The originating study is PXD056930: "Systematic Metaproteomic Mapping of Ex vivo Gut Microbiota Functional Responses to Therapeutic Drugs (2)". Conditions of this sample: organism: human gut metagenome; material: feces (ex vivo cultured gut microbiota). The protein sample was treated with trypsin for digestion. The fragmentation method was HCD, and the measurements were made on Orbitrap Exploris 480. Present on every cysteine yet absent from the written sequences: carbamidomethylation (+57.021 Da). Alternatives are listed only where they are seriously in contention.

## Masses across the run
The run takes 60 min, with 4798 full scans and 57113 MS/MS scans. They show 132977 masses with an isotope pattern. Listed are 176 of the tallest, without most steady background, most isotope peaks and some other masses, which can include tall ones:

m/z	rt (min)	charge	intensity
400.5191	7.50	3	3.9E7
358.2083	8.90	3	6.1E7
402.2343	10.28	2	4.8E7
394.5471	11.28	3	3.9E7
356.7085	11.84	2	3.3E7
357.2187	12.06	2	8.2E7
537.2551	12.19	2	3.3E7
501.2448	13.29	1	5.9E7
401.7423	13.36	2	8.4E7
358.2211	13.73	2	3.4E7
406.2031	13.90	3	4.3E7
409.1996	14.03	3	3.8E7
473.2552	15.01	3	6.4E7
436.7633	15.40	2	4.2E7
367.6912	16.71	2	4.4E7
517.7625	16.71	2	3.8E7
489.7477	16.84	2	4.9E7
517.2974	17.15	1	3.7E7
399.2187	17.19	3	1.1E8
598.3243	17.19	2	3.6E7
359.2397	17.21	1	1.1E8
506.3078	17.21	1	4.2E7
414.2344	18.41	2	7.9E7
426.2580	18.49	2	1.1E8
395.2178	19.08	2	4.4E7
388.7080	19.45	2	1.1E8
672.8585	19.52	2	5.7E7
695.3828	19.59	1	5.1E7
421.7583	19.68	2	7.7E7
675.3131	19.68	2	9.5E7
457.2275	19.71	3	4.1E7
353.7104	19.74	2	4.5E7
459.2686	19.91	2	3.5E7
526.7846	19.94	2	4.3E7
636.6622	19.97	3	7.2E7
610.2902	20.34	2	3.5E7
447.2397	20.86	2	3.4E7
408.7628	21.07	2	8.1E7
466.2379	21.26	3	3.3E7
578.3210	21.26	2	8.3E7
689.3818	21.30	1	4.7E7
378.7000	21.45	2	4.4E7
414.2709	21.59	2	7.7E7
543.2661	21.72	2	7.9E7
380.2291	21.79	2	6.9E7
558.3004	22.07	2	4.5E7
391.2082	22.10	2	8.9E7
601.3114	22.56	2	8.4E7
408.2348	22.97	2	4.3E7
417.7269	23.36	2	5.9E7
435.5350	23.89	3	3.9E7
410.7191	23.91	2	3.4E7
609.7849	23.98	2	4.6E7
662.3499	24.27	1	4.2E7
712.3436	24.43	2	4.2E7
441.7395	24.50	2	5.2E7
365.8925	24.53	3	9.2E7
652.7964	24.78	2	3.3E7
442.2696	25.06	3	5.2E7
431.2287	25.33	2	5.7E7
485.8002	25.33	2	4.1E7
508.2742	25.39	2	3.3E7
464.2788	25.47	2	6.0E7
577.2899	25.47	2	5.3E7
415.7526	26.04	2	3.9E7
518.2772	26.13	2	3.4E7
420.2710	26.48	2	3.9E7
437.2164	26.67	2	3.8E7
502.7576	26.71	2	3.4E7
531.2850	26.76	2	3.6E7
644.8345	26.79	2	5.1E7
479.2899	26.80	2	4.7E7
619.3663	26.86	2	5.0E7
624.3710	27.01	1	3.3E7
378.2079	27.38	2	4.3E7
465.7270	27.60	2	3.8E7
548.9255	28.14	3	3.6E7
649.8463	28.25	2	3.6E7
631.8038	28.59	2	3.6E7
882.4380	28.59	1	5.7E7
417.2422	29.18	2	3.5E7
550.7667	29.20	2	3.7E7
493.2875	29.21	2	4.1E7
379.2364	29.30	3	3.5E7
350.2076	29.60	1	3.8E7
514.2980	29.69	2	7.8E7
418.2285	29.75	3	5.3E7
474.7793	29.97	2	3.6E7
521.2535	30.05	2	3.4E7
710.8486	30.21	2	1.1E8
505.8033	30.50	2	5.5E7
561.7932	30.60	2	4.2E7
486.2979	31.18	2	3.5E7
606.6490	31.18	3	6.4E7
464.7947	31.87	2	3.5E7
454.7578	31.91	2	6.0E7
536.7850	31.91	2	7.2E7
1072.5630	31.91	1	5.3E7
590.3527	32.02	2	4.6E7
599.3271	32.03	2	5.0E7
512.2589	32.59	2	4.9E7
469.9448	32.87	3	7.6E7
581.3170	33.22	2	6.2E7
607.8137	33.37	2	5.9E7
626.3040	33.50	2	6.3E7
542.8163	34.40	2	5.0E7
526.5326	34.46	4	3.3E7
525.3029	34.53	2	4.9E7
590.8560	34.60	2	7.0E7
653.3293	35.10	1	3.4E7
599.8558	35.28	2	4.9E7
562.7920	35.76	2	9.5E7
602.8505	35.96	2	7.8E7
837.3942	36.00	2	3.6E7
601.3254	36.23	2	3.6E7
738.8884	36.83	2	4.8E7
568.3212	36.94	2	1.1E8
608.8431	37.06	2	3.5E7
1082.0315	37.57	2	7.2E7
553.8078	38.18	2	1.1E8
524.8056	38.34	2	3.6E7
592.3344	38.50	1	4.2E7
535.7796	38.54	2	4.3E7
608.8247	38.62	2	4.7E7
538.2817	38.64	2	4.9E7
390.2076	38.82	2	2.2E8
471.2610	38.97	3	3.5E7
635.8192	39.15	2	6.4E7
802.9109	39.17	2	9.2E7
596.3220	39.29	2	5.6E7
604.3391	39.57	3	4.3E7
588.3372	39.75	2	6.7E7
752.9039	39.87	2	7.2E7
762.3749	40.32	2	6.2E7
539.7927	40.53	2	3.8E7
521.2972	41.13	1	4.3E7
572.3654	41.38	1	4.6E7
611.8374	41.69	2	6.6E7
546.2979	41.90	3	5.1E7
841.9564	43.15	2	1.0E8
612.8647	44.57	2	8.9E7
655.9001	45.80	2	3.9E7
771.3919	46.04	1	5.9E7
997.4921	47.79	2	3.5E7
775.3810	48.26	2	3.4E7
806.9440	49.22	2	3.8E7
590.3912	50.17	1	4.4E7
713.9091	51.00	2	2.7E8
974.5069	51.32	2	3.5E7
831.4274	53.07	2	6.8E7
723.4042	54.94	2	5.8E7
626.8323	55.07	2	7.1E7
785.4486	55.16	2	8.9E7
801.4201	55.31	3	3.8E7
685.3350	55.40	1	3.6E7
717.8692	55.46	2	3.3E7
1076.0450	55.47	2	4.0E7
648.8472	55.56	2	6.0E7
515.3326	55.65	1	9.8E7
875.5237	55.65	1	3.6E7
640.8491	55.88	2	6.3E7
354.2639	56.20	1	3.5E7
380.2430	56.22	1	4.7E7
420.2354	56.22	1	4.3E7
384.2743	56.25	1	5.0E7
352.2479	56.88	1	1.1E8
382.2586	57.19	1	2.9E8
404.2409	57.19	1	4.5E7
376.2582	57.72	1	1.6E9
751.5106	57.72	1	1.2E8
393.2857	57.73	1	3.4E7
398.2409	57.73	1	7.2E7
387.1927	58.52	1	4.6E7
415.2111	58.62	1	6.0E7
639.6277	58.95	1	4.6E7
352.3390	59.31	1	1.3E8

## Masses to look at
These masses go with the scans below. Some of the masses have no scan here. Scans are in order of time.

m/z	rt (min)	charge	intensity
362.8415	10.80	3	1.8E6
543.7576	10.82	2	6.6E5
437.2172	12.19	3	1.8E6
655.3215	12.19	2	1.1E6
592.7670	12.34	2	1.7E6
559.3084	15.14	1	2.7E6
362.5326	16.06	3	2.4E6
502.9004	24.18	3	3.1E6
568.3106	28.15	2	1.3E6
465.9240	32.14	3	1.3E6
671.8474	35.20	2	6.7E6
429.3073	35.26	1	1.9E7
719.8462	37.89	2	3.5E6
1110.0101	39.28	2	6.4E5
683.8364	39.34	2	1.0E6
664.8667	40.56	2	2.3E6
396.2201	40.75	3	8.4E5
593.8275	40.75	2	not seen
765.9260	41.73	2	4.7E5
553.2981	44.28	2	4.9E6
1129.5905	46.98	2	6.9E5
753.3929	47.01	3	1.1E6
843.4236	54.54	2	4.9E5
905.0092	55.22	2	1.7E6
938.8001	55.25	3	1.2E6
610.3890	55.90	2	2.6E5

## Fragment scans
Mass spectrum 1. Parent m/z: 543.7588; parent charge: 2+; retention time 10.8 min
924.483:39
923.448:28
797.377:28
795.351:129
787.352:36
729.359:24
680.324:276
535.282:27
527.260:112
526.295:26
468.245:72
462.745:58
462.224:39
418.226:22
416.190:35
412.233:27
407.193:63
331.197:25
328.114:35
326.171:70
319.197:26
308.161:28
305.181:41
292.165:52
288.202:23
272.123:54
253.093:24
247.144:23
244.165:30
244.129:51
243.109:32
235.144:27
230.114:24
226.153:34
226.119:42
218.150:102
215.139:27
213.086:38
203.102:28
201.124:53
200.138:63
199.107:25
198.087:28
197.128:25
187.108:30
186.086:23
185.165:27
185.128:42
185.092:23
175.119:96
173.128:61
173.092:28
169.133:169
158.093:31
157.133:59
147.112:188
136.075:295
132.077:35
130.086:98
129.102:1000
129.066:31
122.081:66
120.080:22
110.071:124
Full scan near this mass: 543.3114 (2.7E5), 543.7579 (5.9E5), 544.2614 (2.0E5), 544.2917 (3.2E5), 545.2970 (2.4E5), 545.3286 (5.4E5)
Peak assignments: 147.11 -> y1 +K | 218.15 -> y2 +A | 305.18 -> y3 +S | 468.25 -> y4 +Y | 680.32 -> y6 +PD | 795.35 -> y7 +D | 923.45 -> y8 +K | 462.22 -> y8++ | 292.17 -> b2 +YK | 407.19 -> b3 +D | 129.10 -> y1-H2O | 130.09 -> y1-NH3 | 200.14 -> y2-H2O | 201.12 -> y2-NH3 | 328.11 -> internal-DPD | 136.08 -> immonium Y
Best match: YKDPDYSAK
Posterior probability: 90%

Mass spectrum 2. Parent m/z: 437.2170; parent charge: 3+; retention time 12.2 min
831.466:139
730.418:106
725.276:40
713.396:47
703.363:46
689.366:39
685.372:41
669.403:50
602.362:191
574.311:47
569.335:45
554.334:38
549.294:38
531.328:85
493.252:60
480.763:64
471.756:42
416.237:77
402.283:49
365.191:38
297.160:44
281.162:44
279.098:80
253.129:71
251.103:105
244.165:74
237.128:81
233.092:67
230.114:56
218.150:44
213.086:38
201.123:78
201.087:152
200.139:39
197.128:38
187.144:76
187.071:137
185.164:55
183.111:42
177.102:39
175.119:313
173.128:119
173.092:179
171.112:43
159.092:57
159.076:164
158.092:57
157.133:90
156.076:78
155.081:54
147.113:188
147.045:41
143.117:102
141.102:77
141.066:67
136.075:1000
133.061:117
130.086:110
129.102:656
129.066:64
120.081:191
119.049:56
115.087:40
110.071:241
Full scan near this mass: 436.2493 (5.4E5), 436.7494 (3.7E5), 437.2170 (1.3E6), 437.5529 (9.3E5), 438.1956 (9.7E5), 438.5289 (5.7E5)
Peak assignments: 175.12 -> y1 +R | 402.28 -> y3 +VK | 531.33 -> y4 +E | 602.36 -> y5 +A | 730.42 -> y6 +Q | 831.47 -> y7 +T | 416.24 -> y7++ | 480.76 -> y8++ +E | 279.10 -> b2 +YD | 158.09 -> y1-NH3 | 713.40 -> y6-NH3 | 471.76 -> y8-H2O++ | 251.10 -> a2 | 136.08 -> immonium Y
Best match: YDAETQAEVKR
Posterior probability: 99%

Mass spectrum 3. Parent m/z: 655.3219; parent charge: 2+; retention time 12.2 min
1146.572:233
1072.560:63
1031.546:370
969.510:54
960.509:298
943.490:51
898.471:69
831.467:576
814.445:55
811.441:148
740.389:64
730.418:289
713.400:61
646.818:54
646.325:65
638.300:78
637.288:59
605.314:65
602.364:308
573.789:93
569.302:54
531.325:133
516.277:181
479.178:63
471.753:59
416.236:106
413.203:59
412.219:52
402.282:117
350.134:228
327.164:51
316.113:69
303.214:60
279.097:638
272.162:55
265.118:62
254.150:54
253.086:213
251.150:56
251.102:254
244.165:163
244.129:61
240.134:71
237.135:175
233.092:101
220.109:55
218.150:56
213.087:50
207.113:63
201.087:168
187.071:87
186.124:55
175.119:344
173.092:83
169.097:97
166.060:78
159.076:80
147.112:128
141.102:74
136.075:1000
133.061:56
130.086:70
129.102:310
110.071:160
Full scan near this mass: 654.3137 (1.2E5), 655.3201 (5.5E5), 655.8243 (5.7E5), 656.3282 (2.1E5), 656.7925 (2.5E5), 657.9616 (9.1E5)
The same neutral mass as scan 2, at another charge and at about the same time. Recurring here: that scan's b2, y1, y3, y4, y5, y6, y7 and y7++.
Peak assignments: 175.12 -> y1 +R | 303.21 -> y2 +K | 402.28 -> y3 +V | 531.33 -> y4 +E | 602.36 -> y5 +A | 730.42 -> y6 +Q | 831.47 -> y7 +T | 416.24 -> y7++ | 960.51 -> y8 +E | 1031.55 -> y9 +A | 516.28 -> y9++ | 1146.57 -> y10 +D | 573.79 -> y10++ | 279.10 -> b2 +YD | 350.13 -> b3 +A | 479.18 -> b4 +E | 814.45 -> y7-NH3 | 943.49 -> y8-NH3 | 471.75 -> y8-H2O++ | 251.10 -> a2 | 159.08 -> internal-DA-CO | 173.09 -> internal-AE-CO | 187.07 -> internal-DA | 201.09 -> internal-AE | 316.11 -> internal-DAE | 136.08 -> immonium Y
Best match: YDAETQAEVKR
Posterior probability: 99%

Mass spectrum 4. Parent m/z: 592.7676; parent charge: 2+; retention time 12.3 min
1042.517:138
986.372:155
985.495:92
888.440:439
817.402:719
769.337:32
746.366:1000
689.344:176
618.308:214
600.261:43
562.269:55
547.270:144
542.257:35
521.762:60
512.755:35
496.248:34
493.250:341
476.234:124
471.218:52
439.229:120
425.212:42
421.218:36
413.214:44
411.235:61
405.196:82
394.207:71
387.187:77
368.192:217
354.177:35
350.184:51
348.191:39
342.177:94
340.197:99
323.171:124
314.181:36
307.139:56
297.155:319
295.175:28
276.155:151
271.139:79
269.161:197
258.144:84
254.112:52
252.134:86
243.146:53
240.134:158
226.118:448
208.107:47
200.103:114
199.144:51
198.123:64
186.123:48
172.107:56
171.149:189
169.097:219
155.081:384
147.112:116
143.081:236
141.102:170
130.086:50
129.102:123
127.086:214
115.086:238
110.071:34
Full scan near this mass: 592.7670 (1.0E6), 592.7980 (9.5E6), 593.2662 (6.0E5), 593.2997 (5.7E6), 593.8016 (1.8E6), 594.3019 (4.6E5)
Peak assignments: 147.11 -> y1 +K | 276.16 -> y2 +E | 769.34 -> y6 | 986.37 -> y8 +GC | 199.14 -> b2 +VV | 129.10 -> y1-H2O | 130.09 -> y1-NH3 | 258.14 -> y2-H2O | 171.15 -> a2
Best match: VVGCTNDYEK
Posterior probability: 70%

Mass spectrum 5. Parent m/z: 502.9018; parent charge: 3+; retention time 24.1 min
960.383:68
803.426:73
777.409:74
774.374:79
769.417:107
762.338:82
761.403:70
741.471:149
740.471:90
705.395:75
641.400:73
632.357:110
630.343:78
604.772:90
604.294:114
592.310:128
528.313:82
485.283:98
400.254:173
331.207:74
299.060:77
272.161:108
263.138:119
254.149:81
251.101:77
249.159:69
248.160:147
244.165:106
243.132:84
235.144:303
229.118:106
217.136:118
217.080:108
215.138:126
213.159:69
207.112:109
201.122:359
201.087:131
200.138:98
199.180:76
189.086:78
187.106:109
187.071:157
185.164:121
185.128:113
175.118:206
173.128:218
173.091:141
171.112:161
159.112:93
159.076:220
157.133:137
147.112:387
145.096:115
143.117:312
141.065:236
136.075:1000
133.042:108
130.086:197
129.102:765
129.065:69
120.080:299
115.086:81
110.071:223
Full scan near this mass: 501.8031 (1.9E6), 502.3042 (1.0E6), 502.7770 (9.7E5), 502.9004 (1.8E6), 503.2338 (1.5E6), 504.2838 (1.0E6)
Peak assignments: 147.11 -> y1 +K | 248.16 -> y2 +T | 632.36 -> y6 | 769.42 -> y7 +H | 187.07 -> b2 +AD | 129.10 -> y1-H2O | 130.09 -> y1-NH3 | 159.08 -> a2 | 272.16 -> a3 | 110.07 -> immonium H | 133.04 -> immonium C(cam) | 136.08 -> immonium Y
Best match: ADIDYCHAEALTK
Posterior probability: 90%

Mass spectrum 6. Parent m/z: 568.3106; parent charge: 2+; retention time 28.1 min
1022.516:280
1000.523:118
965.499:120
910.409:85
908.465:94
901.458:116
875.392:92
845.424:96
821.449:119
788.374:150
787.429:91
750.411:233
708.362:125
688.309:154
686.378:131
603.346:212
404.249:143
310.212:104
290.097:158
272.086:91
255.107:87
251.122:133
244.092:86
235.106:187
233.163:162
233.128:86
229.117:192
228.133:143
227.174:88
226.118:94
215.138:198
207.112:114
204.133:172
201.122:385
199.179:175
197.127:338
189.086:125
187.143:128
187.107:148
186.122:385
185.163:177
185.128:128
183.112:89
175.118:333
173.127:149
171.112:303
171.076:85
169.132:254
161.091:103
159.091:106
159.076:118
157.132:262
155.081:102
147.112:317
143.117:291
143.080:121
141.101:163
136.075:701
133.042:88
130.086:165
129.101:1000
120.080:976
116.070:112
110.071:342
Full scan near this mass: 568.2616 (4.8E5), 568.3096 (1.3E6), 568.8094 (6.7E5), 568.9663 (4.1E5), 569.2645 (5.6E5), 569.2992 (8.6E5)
Peak assignments: 147.11 -> y1 +K | 204.13 -> y2 +G | 404.25 -> y4 +SL | 603.35 -> y6 +AQ | 750.41 -> y7 +F | 821.45 -> y8 +A | 965.50 -> y10 +GS | 1022.52 -> y11 +G | 171.11 -> b2 +LG | 228.13 -> b3 +G | 129.10 -> y1-H2O | 130.09 -> y1-NH3 | 186.12 -> y2-H2O | 187.11 -> y2-NH3 | 143.12 -> a2 | 120.08 -> immonium F
Best match: LGGSAFAQSLGK
Posterior probability: 99%

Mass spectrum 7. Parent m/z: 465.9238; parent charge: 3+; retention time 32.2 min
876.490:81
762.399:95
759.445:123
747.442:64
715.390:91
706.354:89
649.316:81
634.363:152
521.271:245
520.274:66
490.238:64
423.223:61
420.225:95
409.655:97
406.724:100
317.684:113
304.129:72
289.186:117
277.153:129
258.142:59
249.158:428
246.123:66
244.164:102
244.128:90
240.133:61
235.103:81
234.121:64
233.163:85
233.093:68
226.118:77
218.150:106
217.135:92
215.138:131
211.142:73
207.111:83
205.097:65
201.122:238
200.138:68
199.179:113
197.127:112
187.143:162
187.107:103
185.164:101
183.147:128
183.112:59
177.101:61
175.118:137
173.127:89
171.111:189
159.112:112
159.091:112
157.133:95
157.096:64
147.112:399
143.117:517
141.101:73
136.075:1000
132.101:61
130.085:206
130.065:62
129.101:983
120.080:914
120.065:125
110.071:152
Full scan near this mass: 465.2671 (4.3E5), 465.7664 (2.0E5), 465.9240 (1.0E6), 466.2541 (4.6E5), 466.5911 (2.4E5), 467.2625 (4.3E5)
Peak assignments: 147.11 -> y1 +K | 218.15 -> y2 +A | 289.19 -> y3 +A | 420.23 -> y4 +M | 521.27 -> y5 +T | 634.36 -> y6 +I | 317.68 -> y6++ | 747.44 -> y7 +L | 876.49 -> y8 +E | 277.15 -> b2 +LY | 520.27 -> b4 +DK | 649.32 -> b5 +E | 762.40 -> b6 +L | 129.10 -> y1-H2O | 130.09 -> y1-NH3 | 200.14 -> y2-H2O | 201.12 -> y2-NH3 | 249.16 -> a2 | 304.13 -> internal-TMA | 136.08 -> immonium Y
Best match: LYDKELITMAAK
Posterior probability: 99%

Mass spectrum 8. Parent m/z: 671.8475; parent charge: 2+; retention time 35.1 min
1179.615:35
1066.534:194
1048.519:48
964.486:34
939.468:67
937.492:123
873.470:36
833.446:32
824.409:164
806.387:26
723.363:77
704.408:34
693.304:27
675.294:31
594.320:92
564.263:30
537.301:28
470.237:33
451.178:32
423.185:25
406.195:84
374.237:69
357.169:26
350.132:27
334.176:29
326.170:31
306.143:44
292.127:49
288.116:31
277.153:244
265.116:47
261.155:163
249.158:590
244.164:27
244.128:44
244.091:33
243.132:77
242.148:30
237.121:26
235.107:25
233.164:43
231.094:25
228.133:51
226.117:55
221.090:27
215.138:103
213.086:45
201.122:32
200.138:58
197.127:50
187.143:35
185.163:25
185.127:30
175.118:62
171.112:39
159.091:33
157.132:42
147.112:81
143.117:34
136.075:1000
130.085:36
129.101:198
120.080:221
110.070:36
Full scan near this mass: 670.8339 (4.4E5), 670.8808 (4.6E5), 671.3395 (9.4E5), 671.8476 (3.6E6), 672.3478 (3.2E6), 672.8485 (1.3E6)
Peak assignments: 147.11 -> y1 +K | 261.16 -> y2 +N | 374.24 -> y3 +I | 537.30 -> y4 +Y | 594.32 -> y5 +G | 723.36 -> y6 +E | 824.41 -> y7 +T | 937.49 -> y8 +L | 1066.53 -> y9 +E | 1179.62 -> y10 +L | 277.15 -> b2 +YL | 406.20 -> b3 +E | 806.39 -> b7 | 129.10 -> y1-H2O | 130.09 -> y1-NH3 | 244.13 -> y2-NH3 | 1048.52 -> y9-H2O | 249.16 -> a2 | 187.14 -> internal-LT-CO | 197.13 -> internal-LT-H2O | 200.14 -> internal-IN-CO | 213.09 -> internal-TE-H2O | 215.14 -> internal-LT | 221.09 -> internal-GY | 228.13 -> internal-IN | 231.09 -> internal-TE | 243.13 -> internal-LE | 288.12 -> internal-TEG | 334.18 -> internal-GYI | 350.13 -> internal-EGY | 451.18 -> internal-TEGY | 136.08 -> immonium Y
Best match: YLELTEGYINK
Posterior probability: 99%
Likely interfering peptide: AAYAMEGPVYLR, charge 2, m/z 670.84; its peaks: 175.12 -> y1 | 306.14 -> b3 | 704.41 -> y6 | 833.45 -> y7 | 964.49 -> y8

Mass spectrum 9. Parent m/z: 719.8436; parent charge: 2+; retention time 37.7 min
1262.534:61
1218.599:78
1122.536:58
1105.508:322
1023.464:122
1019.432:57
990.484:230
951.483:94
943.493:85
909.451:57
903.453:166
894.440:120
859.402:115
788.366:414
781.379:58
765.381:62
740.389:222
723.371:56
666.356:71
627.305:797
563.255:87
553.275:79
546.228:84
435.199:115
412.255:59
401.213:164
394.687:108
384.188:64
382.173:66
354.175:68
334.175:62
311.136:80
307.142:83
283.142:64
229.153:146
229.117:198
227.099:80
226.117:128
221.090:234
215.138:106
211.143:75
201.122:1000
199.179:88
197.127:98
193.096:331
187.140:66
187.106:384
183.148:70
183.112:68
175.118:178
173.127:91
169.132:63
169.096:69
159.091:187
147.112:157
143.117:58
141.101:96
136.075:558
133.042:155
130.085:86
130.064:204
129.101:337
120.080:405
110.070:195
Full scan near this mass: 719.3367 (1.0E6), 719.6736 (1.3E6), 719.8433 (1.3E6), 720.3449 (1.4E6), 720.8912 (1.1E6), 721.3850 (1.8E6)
Peak assignments: 175.12 -> y1 +R | 401.21 -> y3 +PE | 627.31 -> y5 +PE | 740.39 -> y6 +I | 903.45 -> y7 +Y | 990.48 -> y8 +S | 1105.51 -> y9 +D | 1218.60 -> y10 +L | 221.09 -> b2 +GY | 334.18 -> b3 +L | 384.19 -> y3-NH3 | 723.37 -> y6-NH3 | 193.10 -> a2 | 136.08 -> immonium Y
Best match: GYLDSYIPEPER
Posterior probability: 99%

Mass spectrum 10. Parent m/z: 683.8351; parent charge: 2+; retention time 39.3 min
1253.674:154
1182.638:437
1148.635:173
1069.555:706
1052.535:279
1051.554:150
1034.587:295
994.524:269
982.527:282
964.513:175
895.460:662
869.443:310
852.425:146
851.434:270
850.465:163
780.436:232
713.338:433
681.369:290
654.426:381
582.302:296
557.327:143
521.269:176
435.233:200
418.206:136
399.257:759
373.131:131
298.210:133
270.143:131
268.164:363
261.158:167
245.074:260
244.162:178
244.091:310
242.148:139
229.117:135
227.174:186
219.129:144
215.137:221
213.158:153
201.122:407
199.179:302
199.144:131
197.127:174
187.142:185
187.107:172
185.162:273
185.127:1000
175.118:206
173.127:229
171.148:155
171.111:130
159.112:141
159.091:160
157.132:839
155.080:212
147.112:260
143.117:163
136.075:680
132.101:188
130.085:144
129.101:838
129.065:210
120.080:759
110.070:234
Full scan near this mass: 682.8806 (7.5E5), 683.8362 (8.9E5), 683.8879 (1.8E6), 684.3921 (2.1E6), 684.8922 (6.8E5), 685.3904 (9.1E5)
Peak assignments: 175.12 -> y1 +R | 435.23 -> y3 +PY | 582.30 -> y4 +F | 681.37 -> y5 +V | 780.44 -> y6 +V | 895.46 -> y7 +D | 994.52 -> y8 +V | 129.07 -> b2 +GA | 244.09 -> b3 +D | 373.13 -> b4 +E | 418.21 -> y3-NH3 | 120.08 -> immonium F | 136.08 -> immonium Y
Best match: GADEVDVVFPYR
Posterior probability: 99%

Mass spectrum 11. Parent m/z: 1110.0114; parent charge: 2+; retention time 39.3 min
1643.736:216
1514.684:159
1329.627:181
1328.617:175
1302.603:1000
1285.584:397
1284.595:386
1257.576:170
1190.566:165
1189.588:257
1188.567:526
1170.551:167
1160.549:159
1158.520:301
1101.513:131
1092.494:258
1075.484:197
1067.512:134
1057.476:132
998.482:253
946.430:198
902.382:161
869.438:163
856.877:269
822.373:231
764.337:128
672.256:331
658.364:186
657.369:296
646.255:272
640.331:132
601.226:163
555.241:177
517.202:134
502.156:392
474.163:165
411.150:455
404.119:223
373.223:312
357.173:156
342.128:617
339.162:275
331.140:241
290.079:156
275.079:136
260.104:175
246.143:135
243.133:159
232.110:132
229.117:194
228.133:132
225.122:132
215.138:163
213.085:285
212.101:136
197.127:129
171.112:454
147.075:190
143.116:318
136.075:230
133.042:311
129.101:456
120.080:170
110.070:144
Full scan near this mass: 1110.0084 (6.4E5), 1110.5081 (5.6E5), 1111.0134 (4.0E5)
Peak assignments: 147.08 -> y2 +GA | 246.14 -> y3 +V | 1329.63 -> y13 | 243.13 -> b2 +EL | 357.17 -> b3 +N | 517.20 -> b4 +C | 646.26 -> b5 +E | 1075.48 -> b9 | 1188.57 -> b10 +I | 1302.60 -> b11 +N | 1514.68 -> b13 +PD | 1643.74 -> b14 +E | 822.37 -> b14++ | 902.38 -> b15++ +C | 228.13 -> y3-H2O | 225.12 -> b2-H2O | 339.16 -> b3-H2O | 1057.48 -> b9-H2O | 1170.55 -> b10-H2O | 1284.60 -> b11-H2O | 1285.58 -> b11-NH3 | 215.14 -> a2 | 331.14 -> internal-CVA | 342.13 -> internal-PDE | 373.22 -> internal-PFK | 404.12 -> internal-NCE | 502.16 -> internal-PDEC | 601.23 -> internal-PDECV | 657.37 -> internal-PFKGIN | 120.08 -> immonium F | 133.04 -> immonium C(cam)
Best match: ELNCEPFKGINPDECVAVGA
Posterior probability: 99%

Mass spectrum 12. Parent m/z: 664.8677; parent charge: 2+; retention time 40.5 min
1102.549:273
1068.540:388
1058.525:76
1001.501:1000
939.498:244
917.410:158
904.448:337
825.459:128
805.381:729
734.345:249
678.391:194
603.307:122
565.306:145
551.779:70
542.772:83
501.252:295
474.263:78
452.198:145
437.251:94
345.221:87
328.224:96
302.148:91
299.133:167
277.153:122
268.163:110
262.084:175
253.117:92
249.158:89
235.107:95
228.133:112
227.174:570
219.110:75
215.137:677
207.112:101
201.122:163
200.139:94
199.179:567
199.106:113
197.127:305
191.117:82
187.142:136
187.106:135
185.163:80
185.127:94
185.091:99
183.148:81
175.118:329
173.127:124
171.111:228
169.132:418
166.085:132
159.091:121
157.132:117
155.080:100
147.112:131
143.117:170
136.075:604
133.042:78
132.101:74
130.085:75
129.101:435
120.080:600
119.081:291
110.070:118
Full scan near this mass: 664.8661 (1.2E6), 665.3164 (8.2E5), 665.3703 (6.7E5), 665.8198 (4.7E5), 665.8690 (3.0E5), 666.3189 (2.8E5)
Peak assignments: 175.12 -> y1 +R | 345.22 -> y3 +GL | 474.26 -> y4 +E | 603.31 -> y5 +E | 734.35 -> y6 +M | 805.38 -> y7 +A | 904.45 -> y8 +V | 1001.50 -> y9 +P | 501.25 -> y9++ | 1102.55 -> y10 +T | 551.78 -> y10++ | 227.17 -> b2 +LL | 328.22 -> b3 +T | 542.77 -> y10-H2O++ | 199.18 -> a2 | 268.16 -> internal-PVA
Best match: LLTPVAMEEGLR
Posterior probability: 99%

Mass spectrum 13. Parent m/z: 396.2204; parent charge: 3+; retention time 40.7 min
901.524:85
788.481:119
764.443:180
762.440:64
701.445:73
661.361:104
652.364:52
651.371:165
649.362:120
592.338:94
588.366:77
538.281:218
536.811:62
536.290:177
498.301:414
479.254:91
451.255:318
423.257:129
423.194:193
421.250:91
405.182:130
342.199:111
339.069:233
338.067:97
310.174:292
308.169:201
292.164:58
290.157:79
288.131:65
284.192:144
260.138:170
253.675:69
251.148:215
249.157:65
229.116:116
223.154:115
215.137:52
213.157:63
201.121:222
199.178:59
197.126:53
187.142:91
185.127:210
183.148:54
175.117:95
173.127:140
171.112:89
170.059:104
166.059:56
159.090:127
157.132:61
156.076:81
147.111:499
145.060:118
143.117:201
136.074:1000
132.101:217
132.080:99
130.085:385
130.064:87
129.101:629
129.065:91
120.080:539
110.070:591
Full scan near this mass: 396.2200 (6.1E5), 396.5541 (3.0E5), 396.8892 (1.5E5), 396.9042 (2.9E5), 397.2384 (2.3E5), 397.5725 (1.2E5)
Peak assignments: 147.11 -> y1 +K | 310.17 -> y2 +Y | 423.26 -> y3 +L | 538.28 -> y4 +D | 651.37 -> y5 +I | 764.44 -> y6 +I | 451.26 -> y7++ +H | 423.19 -> b4 | 649.36 -> b6 +II | 129.10 -> y1-H2O | 130.09 -> y1-NH3 | 292.16 -> y2-H2O | 405.18 -> b4-H2O | 145.06 -> a2 | 143.12 -> internal-GI-CO | 171.11 -> internal-GI | 201.12 -> internal-ID-CO | 223.15 -> internal-IH-CO | 229.12 -> internal-ID | 251.15 -> internal-IH | 308.17 -> internal-GIH | 342.20 -> internal-IID | 421.25 -> internal-GIHI | 479.25 -> internal-HIID | 110.07 -> immonium H | 136.07 -> immonium Y
Best match: N[+0.9840]GIHIIDLYK
Posterior probability: 95%

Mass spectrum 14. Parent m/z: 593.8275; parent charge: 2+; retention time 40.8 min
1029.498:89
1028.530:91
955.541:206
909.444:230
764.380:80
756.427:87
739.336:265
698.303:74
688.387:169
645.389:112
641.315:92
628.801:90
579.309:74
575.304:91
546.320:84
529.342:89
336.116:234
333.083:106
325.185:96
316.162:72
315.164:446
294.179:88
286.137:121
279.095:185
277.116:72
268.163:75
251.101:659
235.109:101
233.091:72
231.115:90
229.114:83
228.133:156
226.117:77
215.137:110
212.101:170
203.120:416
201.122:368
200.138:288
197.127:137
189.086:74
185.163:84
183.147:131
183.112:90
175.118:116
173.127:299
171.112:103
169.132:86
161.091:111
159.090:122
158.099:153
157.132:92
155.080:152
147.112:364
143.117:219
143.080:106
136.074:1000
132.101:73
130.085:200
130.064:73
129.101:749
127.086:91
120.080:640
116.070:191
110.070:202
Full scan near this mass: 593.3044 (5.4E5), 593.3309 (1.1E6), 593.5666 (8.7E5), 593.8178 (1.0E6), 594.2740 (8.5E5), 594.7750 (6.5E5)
Peak assignments: none
Best match: unidentified

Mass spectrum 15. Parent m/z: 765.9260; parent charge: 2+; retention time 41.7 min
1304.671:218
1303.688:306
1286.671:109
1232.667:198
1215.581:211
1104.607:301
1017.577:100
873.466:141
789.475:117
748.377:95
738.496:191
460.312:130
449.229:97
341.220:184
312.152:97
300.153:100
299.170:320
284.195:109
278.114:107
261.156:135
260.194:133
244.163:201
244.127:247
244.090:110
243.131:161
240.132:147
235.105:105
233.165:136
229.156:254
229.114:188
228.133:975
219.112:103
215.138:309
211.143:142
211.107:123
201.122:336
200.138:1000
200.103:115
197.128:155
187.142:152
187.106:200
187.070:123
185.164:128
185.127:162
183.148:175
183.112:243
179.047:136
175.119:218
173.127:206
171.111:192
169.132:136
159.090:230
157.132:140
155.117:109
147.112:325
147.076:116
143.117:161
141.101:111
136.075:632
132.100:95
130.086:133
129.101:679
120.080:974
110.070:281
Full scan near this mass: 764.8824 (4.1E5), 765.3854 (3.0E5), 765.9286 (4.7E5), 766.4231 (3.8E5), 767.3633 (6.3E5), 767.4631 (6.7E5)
Peak assignments: 147.11 -> y1 +K | 260.19 -> y2 +L | 460.31 -> y4 +TV | 1017.58 -> y9 | 1104.61 -> y10 +S | 1232.67 -> y11 +Q | 228.13 -> b2 +NL | 299.17 -> b3 +A | 129.10 -> y1-H2O | 130.09 -> y1-NH3 | 1286.67 -> y12-NH3 | 211.11 -> b2-NH3 | 200.14 -> a2
Best match: NLAQSDIESITVLK
Posterior probability: 99%

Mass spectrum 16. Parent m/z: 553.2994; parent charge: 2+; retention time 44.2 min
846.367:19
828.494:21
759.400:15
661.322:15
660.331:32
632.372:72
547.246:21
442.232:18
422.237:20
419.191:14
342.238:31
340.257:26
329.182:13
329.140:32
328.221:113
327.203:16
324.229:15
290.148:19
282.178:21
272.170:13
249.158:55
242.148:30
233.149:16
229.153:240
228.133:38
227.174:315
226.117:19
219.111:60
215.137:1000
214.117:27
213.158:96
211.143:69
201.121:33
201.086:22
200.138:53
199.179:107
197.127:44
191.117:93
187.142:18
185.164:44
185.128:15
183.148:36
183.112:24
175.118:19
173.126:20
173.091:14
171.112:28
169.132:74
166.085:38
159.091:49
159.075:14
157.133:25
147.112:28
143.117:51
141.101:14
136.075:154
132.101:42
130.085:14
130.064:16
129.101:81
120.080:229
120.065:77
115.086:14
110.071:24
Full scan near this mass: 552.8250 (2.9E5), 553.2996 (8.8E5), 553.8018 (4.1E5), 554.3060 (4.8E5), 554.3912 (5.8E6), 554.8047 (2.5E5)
Peak assignments: 120.07 -> y1 +T | 233.15 -> y2 +L | 219.11 -> b2 +AF | 290.15 -> b3 +A | 419.19 -> b4 +E | 547.25 -> b5 +Q | 660.33 -> b6 +L | 759.40 -> b7 +V | 215.14 -> y2-H2O | 329.18 -> y3-H2O | 191.12 -> a2 | 327.20 -> internal-LVN | 120.08 -> immonium F
Best match: AFAEQLVNLT
Posterior probability: 99%

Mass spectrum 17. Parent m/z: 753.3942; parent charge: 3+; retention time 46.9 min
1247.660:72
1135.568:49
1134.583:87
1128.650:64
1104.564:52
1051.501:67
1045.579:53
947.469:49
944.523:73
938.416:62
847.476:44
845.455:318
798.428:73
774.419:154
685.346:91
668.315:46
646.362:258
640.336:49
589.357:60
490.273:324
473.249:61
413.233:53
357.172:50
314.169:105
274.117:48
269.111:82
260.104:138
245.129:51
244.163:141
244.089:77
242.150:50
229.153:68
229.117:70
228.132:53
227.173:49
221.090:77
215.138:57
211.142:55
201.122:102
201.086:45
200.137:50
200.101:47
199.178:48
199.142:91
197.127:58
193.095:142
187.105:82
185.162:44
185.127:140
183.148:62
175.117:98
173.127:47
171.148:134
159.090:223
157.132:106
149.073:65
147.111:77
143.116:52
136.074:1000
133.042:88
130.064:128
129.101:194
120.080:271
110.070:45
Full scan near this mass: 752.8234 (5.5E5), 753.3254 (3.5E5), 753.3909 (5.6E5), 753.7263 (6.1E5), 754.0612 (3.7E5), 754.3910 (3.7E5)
Peak assignments: 175.12 -> y1 +R | 490.27 -> y4 +PFA | 646.36 -> y6 +GV | 774.42 -> y7 +Q | 845.46 -> y8 +A | 944.52 -> y9 +V | 185.13 -> b2 +LA | 314.17 -> b3 +E | 413.23 -> b4 +V | 685.35 -> b7 +SNA | 798.43 -> b8 +I | 473.25 -> y4-NH3 | 668.32 -> b7-NH3 | 157.13 -> a2 | 357.17 -> internal-IDQ | 120.08 -> immonium F | 133.04 -> immonium C(cam)
Best match: LAEVSNAIIDQCVAQGVPFAR
Posterior probability: 99%

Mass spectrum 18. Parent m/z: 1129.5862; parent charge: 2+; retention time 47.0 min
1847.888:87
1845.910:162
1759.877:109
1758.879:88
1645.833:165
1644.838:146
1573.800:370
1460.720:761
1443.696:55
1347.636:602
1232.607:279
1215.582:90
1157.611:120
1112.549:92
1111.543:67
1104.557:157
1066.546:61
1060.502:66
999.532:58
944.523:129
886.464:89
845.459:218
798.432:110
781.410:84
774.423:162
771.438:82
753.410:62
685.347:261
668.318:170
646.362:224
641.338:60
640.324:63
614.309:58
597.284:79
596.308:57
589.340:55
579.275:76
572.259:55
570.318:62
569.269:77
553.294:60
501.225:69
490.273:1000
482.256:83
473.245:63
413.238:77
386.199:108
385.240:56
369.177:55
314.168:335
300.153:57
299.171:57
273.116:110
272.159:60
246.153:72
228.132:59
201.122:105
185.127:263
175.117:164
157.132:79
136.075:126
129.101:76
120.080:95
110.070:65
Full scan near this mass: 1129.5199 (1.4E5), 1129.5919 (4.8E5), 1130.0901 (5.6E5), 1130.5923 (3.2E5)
The same neutral mass as scan 17, in a different charge state and at about the same time. Shared peaks include that scan's b7, b8, y1, y4, y6, y7, y8 and y9.
Peak assignments: 175.12 -> y1 +R | 246.15 -> y2 +A | 490.27 -> y4 +PF | 589.34 -> y5 +V | 646.36 -> y6 +G | 774.42 -> y7 +Q | 845.46 -> y8 +A | 944.52 -> y9 +V | 1104.56 -> y10 +C | 1232.61 -> y11 +Q | 1347.64 -> y12 +D | 1460.72 -> y13 +I | 1573.80 -> y14 +I | 1644.84 -> y15 +A | 1758.88 -> y16 +N | 1845.91 -> y17 +S | 185.13 -> b2 +LA | 314.17 -> b3 +E | 413.24 -> b4 +V | 614.31 -> b6 +SN | 685.35 -> b7 +A | 798.43 -> b8 +I | 473.25 -> y4-NH3 | 1215.58 -> y11-NH3 | 1443.70 -> y13-NH3 | 482.26 -> b5-H2O | 597.28 -> b6-NH3 | 668.32 -> b7-NH3 | 781.41 -> b8-NH3 | 157.13 -> a2 | 385.24 -> a4 | 273.12 -> internal-SNA | 299.17 -> internal-NAI | 300.15 -> internal-AEV | 386.20 -> internal-SNAI | 120.08 -> immonium F | 1645.83 -> y15 isotope | 1759.88 -> y16 isotope
Best match: LAEVSNAIIDQCVAQGVPFAR
Posterior probability: 99%

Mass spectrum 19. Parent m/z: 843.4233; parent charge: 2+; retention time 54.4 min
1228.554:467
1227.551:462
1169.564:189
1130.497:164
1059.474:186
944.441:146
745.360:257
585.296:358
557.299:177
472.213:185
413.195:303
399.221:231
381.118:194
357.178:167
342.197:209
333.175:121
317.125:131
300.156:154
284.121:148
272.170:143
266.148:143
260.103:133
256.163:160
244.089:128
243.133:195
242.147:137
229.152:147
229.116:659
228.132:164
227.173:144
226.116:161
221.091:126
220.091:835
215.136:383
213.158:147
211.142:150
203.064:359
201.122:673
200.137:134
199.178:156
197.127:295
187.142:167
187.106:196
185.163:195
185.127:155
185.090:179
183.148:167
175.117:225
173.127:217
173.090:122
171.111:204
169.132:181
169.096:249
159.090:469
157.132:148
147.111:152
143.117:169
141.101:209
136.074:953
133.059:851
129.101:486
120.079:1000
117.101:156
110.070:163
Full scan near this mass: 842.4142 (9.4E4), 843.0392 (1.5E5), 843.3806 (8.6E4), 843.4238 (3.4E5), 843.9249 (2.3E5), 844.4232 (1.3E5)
Peak assignments: 133.06 -> y1 +N | 220.09 -> y2 +S | 333.18 -> y3 +L | 745.36 -> y7 | 229.12 -> b2 +DL | 342.20 -> b3 +I | 399.22 -> b4 +G | 585.30 -> b5 +W | 203.06 -> y2-NH3 | 201.12 -> a2 | 557.30 -> a5 | 413.20 -> internal-PSVE | 472.21 -> internal-GWID | 159.09 -> immonium W
Best match: DLIGWIDQPSVELSN
Posterior probability: 99%

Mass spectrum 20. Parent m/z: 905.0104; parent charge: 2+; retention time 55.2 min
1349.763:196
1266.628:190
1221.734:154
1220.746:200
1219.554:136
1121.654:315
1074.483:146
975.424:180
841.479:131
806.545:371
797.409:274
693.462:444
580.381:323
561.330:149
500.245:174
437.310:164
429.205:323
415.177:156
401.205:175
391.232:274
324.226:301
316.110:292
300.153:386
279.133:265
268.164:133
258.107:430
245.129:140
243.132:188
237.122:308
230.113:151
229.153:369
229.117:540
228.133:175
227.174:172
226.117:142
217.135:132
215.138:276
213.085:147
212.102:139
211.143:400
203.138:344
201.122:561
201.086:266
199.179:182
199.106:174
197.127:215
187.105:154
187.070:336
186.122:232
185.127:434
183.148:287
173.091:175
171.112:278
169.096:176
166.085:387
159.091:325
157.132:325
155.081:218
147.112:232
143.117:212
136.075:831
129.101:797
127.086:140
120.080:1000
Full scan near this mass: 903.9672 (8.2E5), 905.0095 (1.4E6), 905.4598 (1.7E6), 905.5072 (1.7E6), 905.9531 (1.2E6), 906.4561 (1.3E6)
Peak assignments: 203.14 -> y2 +LA | 580.38 -> b6 | 693.46 -> b7 +I | 806.55 -> b8 +I | 1121.65 -> b11 +AED | 561.33 -> b11++ | 1349.76 -> b13 +VE | 185.13 -> y2-H2O
Best match: AGKPLLIIAEDVEGEALA
Posterior probability: 85%

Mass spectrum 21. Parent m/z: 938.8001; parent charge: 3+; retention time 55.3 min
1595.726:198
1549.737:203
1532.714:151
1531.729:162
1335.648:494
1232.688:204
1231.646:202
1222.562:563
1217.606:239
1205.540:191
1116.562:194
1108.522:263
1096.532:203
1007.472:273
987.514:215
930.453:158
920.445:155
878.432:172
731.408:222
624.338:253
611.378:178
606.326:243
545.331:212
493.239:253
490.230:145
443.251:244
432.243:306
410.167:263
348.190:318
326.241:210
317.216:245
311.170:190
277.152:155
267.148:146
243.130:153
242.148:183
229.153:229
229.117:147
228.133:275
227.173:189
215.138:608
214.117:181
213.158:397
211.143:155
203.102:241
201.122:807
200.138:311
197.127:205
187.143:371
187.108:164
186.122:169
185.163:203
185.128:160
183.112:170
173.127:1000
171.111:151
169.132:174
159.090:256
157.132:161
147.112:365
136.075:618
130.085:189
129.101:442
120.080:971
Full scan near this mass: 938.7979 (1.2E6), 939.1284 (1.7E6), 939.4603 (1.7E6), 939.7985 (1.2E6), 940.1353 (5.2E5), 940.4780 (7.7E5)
Peak assignments: 147.11 -> y1 +K | 317.22 -> y3 +GI | 432.24 -> y4 +D | 545.33 -> y5 +I | 731.41 -> y6 +W | 987.51 -> y8 +QQ | 1116.56 -> y9 +E | 1217.61 -> y10 +T | 1595.73 -> y14 | 201.12 -> b2 +TV | 348.19 -> b3 +F | 920.45 -> b8 | 1007.47 -> b9 +S | 129.10 -> y1-H2O | 130.09 -> y1-NH3 | 1531.73 -> y14-CH4SO | 183.11 -> b2-H2O | 173.13 -> a2 | 311.17 -> internal-PVN | 410.17 -> internal-FFD | 120.08 -> immonium F | 159.09 -> immonium W
Best match: TVFFDPVNSLVSGSM[+15.9949]TEQQWIDGIK
Posterior probability: 90%

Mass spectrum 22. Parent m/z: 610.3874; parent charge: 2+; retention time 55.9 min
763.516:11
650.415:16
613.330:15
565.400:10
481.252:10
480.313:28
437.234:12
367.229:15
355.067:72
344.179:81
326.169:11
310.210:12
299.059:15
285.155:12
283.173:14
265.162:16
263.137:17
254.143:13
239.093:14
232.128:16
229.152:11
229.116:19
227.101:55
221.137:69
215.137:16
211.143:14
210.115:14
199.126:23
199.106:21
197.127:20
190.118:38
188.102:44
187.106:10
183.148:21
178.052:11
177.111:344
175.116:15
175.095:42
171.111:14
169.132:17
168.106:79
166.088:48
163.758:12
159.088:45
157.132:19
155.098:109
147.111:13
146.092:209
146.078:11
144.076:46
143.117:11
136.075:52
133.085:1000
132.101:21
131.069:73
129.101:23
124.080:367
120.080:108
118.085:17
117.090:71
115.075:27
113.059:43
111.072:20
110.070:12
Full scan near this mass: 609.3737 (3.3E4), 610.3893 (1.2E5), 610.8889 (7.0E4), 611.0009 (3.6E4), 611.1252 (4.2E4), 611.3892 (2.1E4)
Peak assignments: 118.09 -> y1 +V | 344.18 -> y3 +PE | 171.11 -> b2 +LG | 480.31 -> b5 +LPV | 650.42 -> b7 +LG | 229.12 -> y2-H2O | 326.17 -> y3-H2O | 143.12 -> a2
Best match: LGLPVLGLIPEV
Posterior probability: 90%

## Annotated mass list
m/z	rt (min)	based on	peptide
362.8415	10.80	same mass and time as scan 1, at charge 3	YKDPDYSAK
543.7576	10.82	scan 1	YKDPDYSAK
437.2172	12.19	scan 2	YDAETQAEVKR
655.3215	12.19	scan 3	YDAETQAEVKR
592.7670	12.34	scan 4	VVGCTNDYEK (uncertain)
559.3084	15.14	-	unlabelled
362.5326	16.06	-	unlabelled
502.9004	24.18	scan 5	ADIDYCHAEALTK
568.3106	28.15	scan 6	LGGSAFAQSLGK
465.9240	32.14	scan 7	LYDKELITMAAK
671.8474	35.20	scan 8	YLELTEGYINK
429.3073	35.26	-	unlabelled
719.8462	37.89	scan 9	GYLDSYIPEPER
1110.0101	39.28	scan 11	ELNCEPFKGINPDECVAVGA
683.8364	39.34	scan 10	GADEVDVVFPYR
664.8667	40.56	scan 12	LLTPVAMEEGLR
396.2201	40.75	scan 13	N[+0.9840]GIHIIDLYK
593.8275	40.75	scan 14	unlabelled
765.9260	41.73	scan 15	NLAQSDIESITVLK
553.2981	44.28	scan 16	AFAEQLVNLT
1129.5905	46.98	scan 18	LAEVSNAIIDQCVAQGVPFAR
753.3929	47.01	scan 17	LAEVSNAIIDQCVAQGVPFAR
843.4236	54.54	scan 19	DLIGWIDQPSVELSN
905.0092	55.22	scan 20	AGKPLLIIAEDVEGEALA
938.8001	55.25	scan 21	TVFFDPVNSLVSGSM[+15.9949]TEQQWIDGIK
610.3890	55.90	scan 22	LGLPVLGLIPEV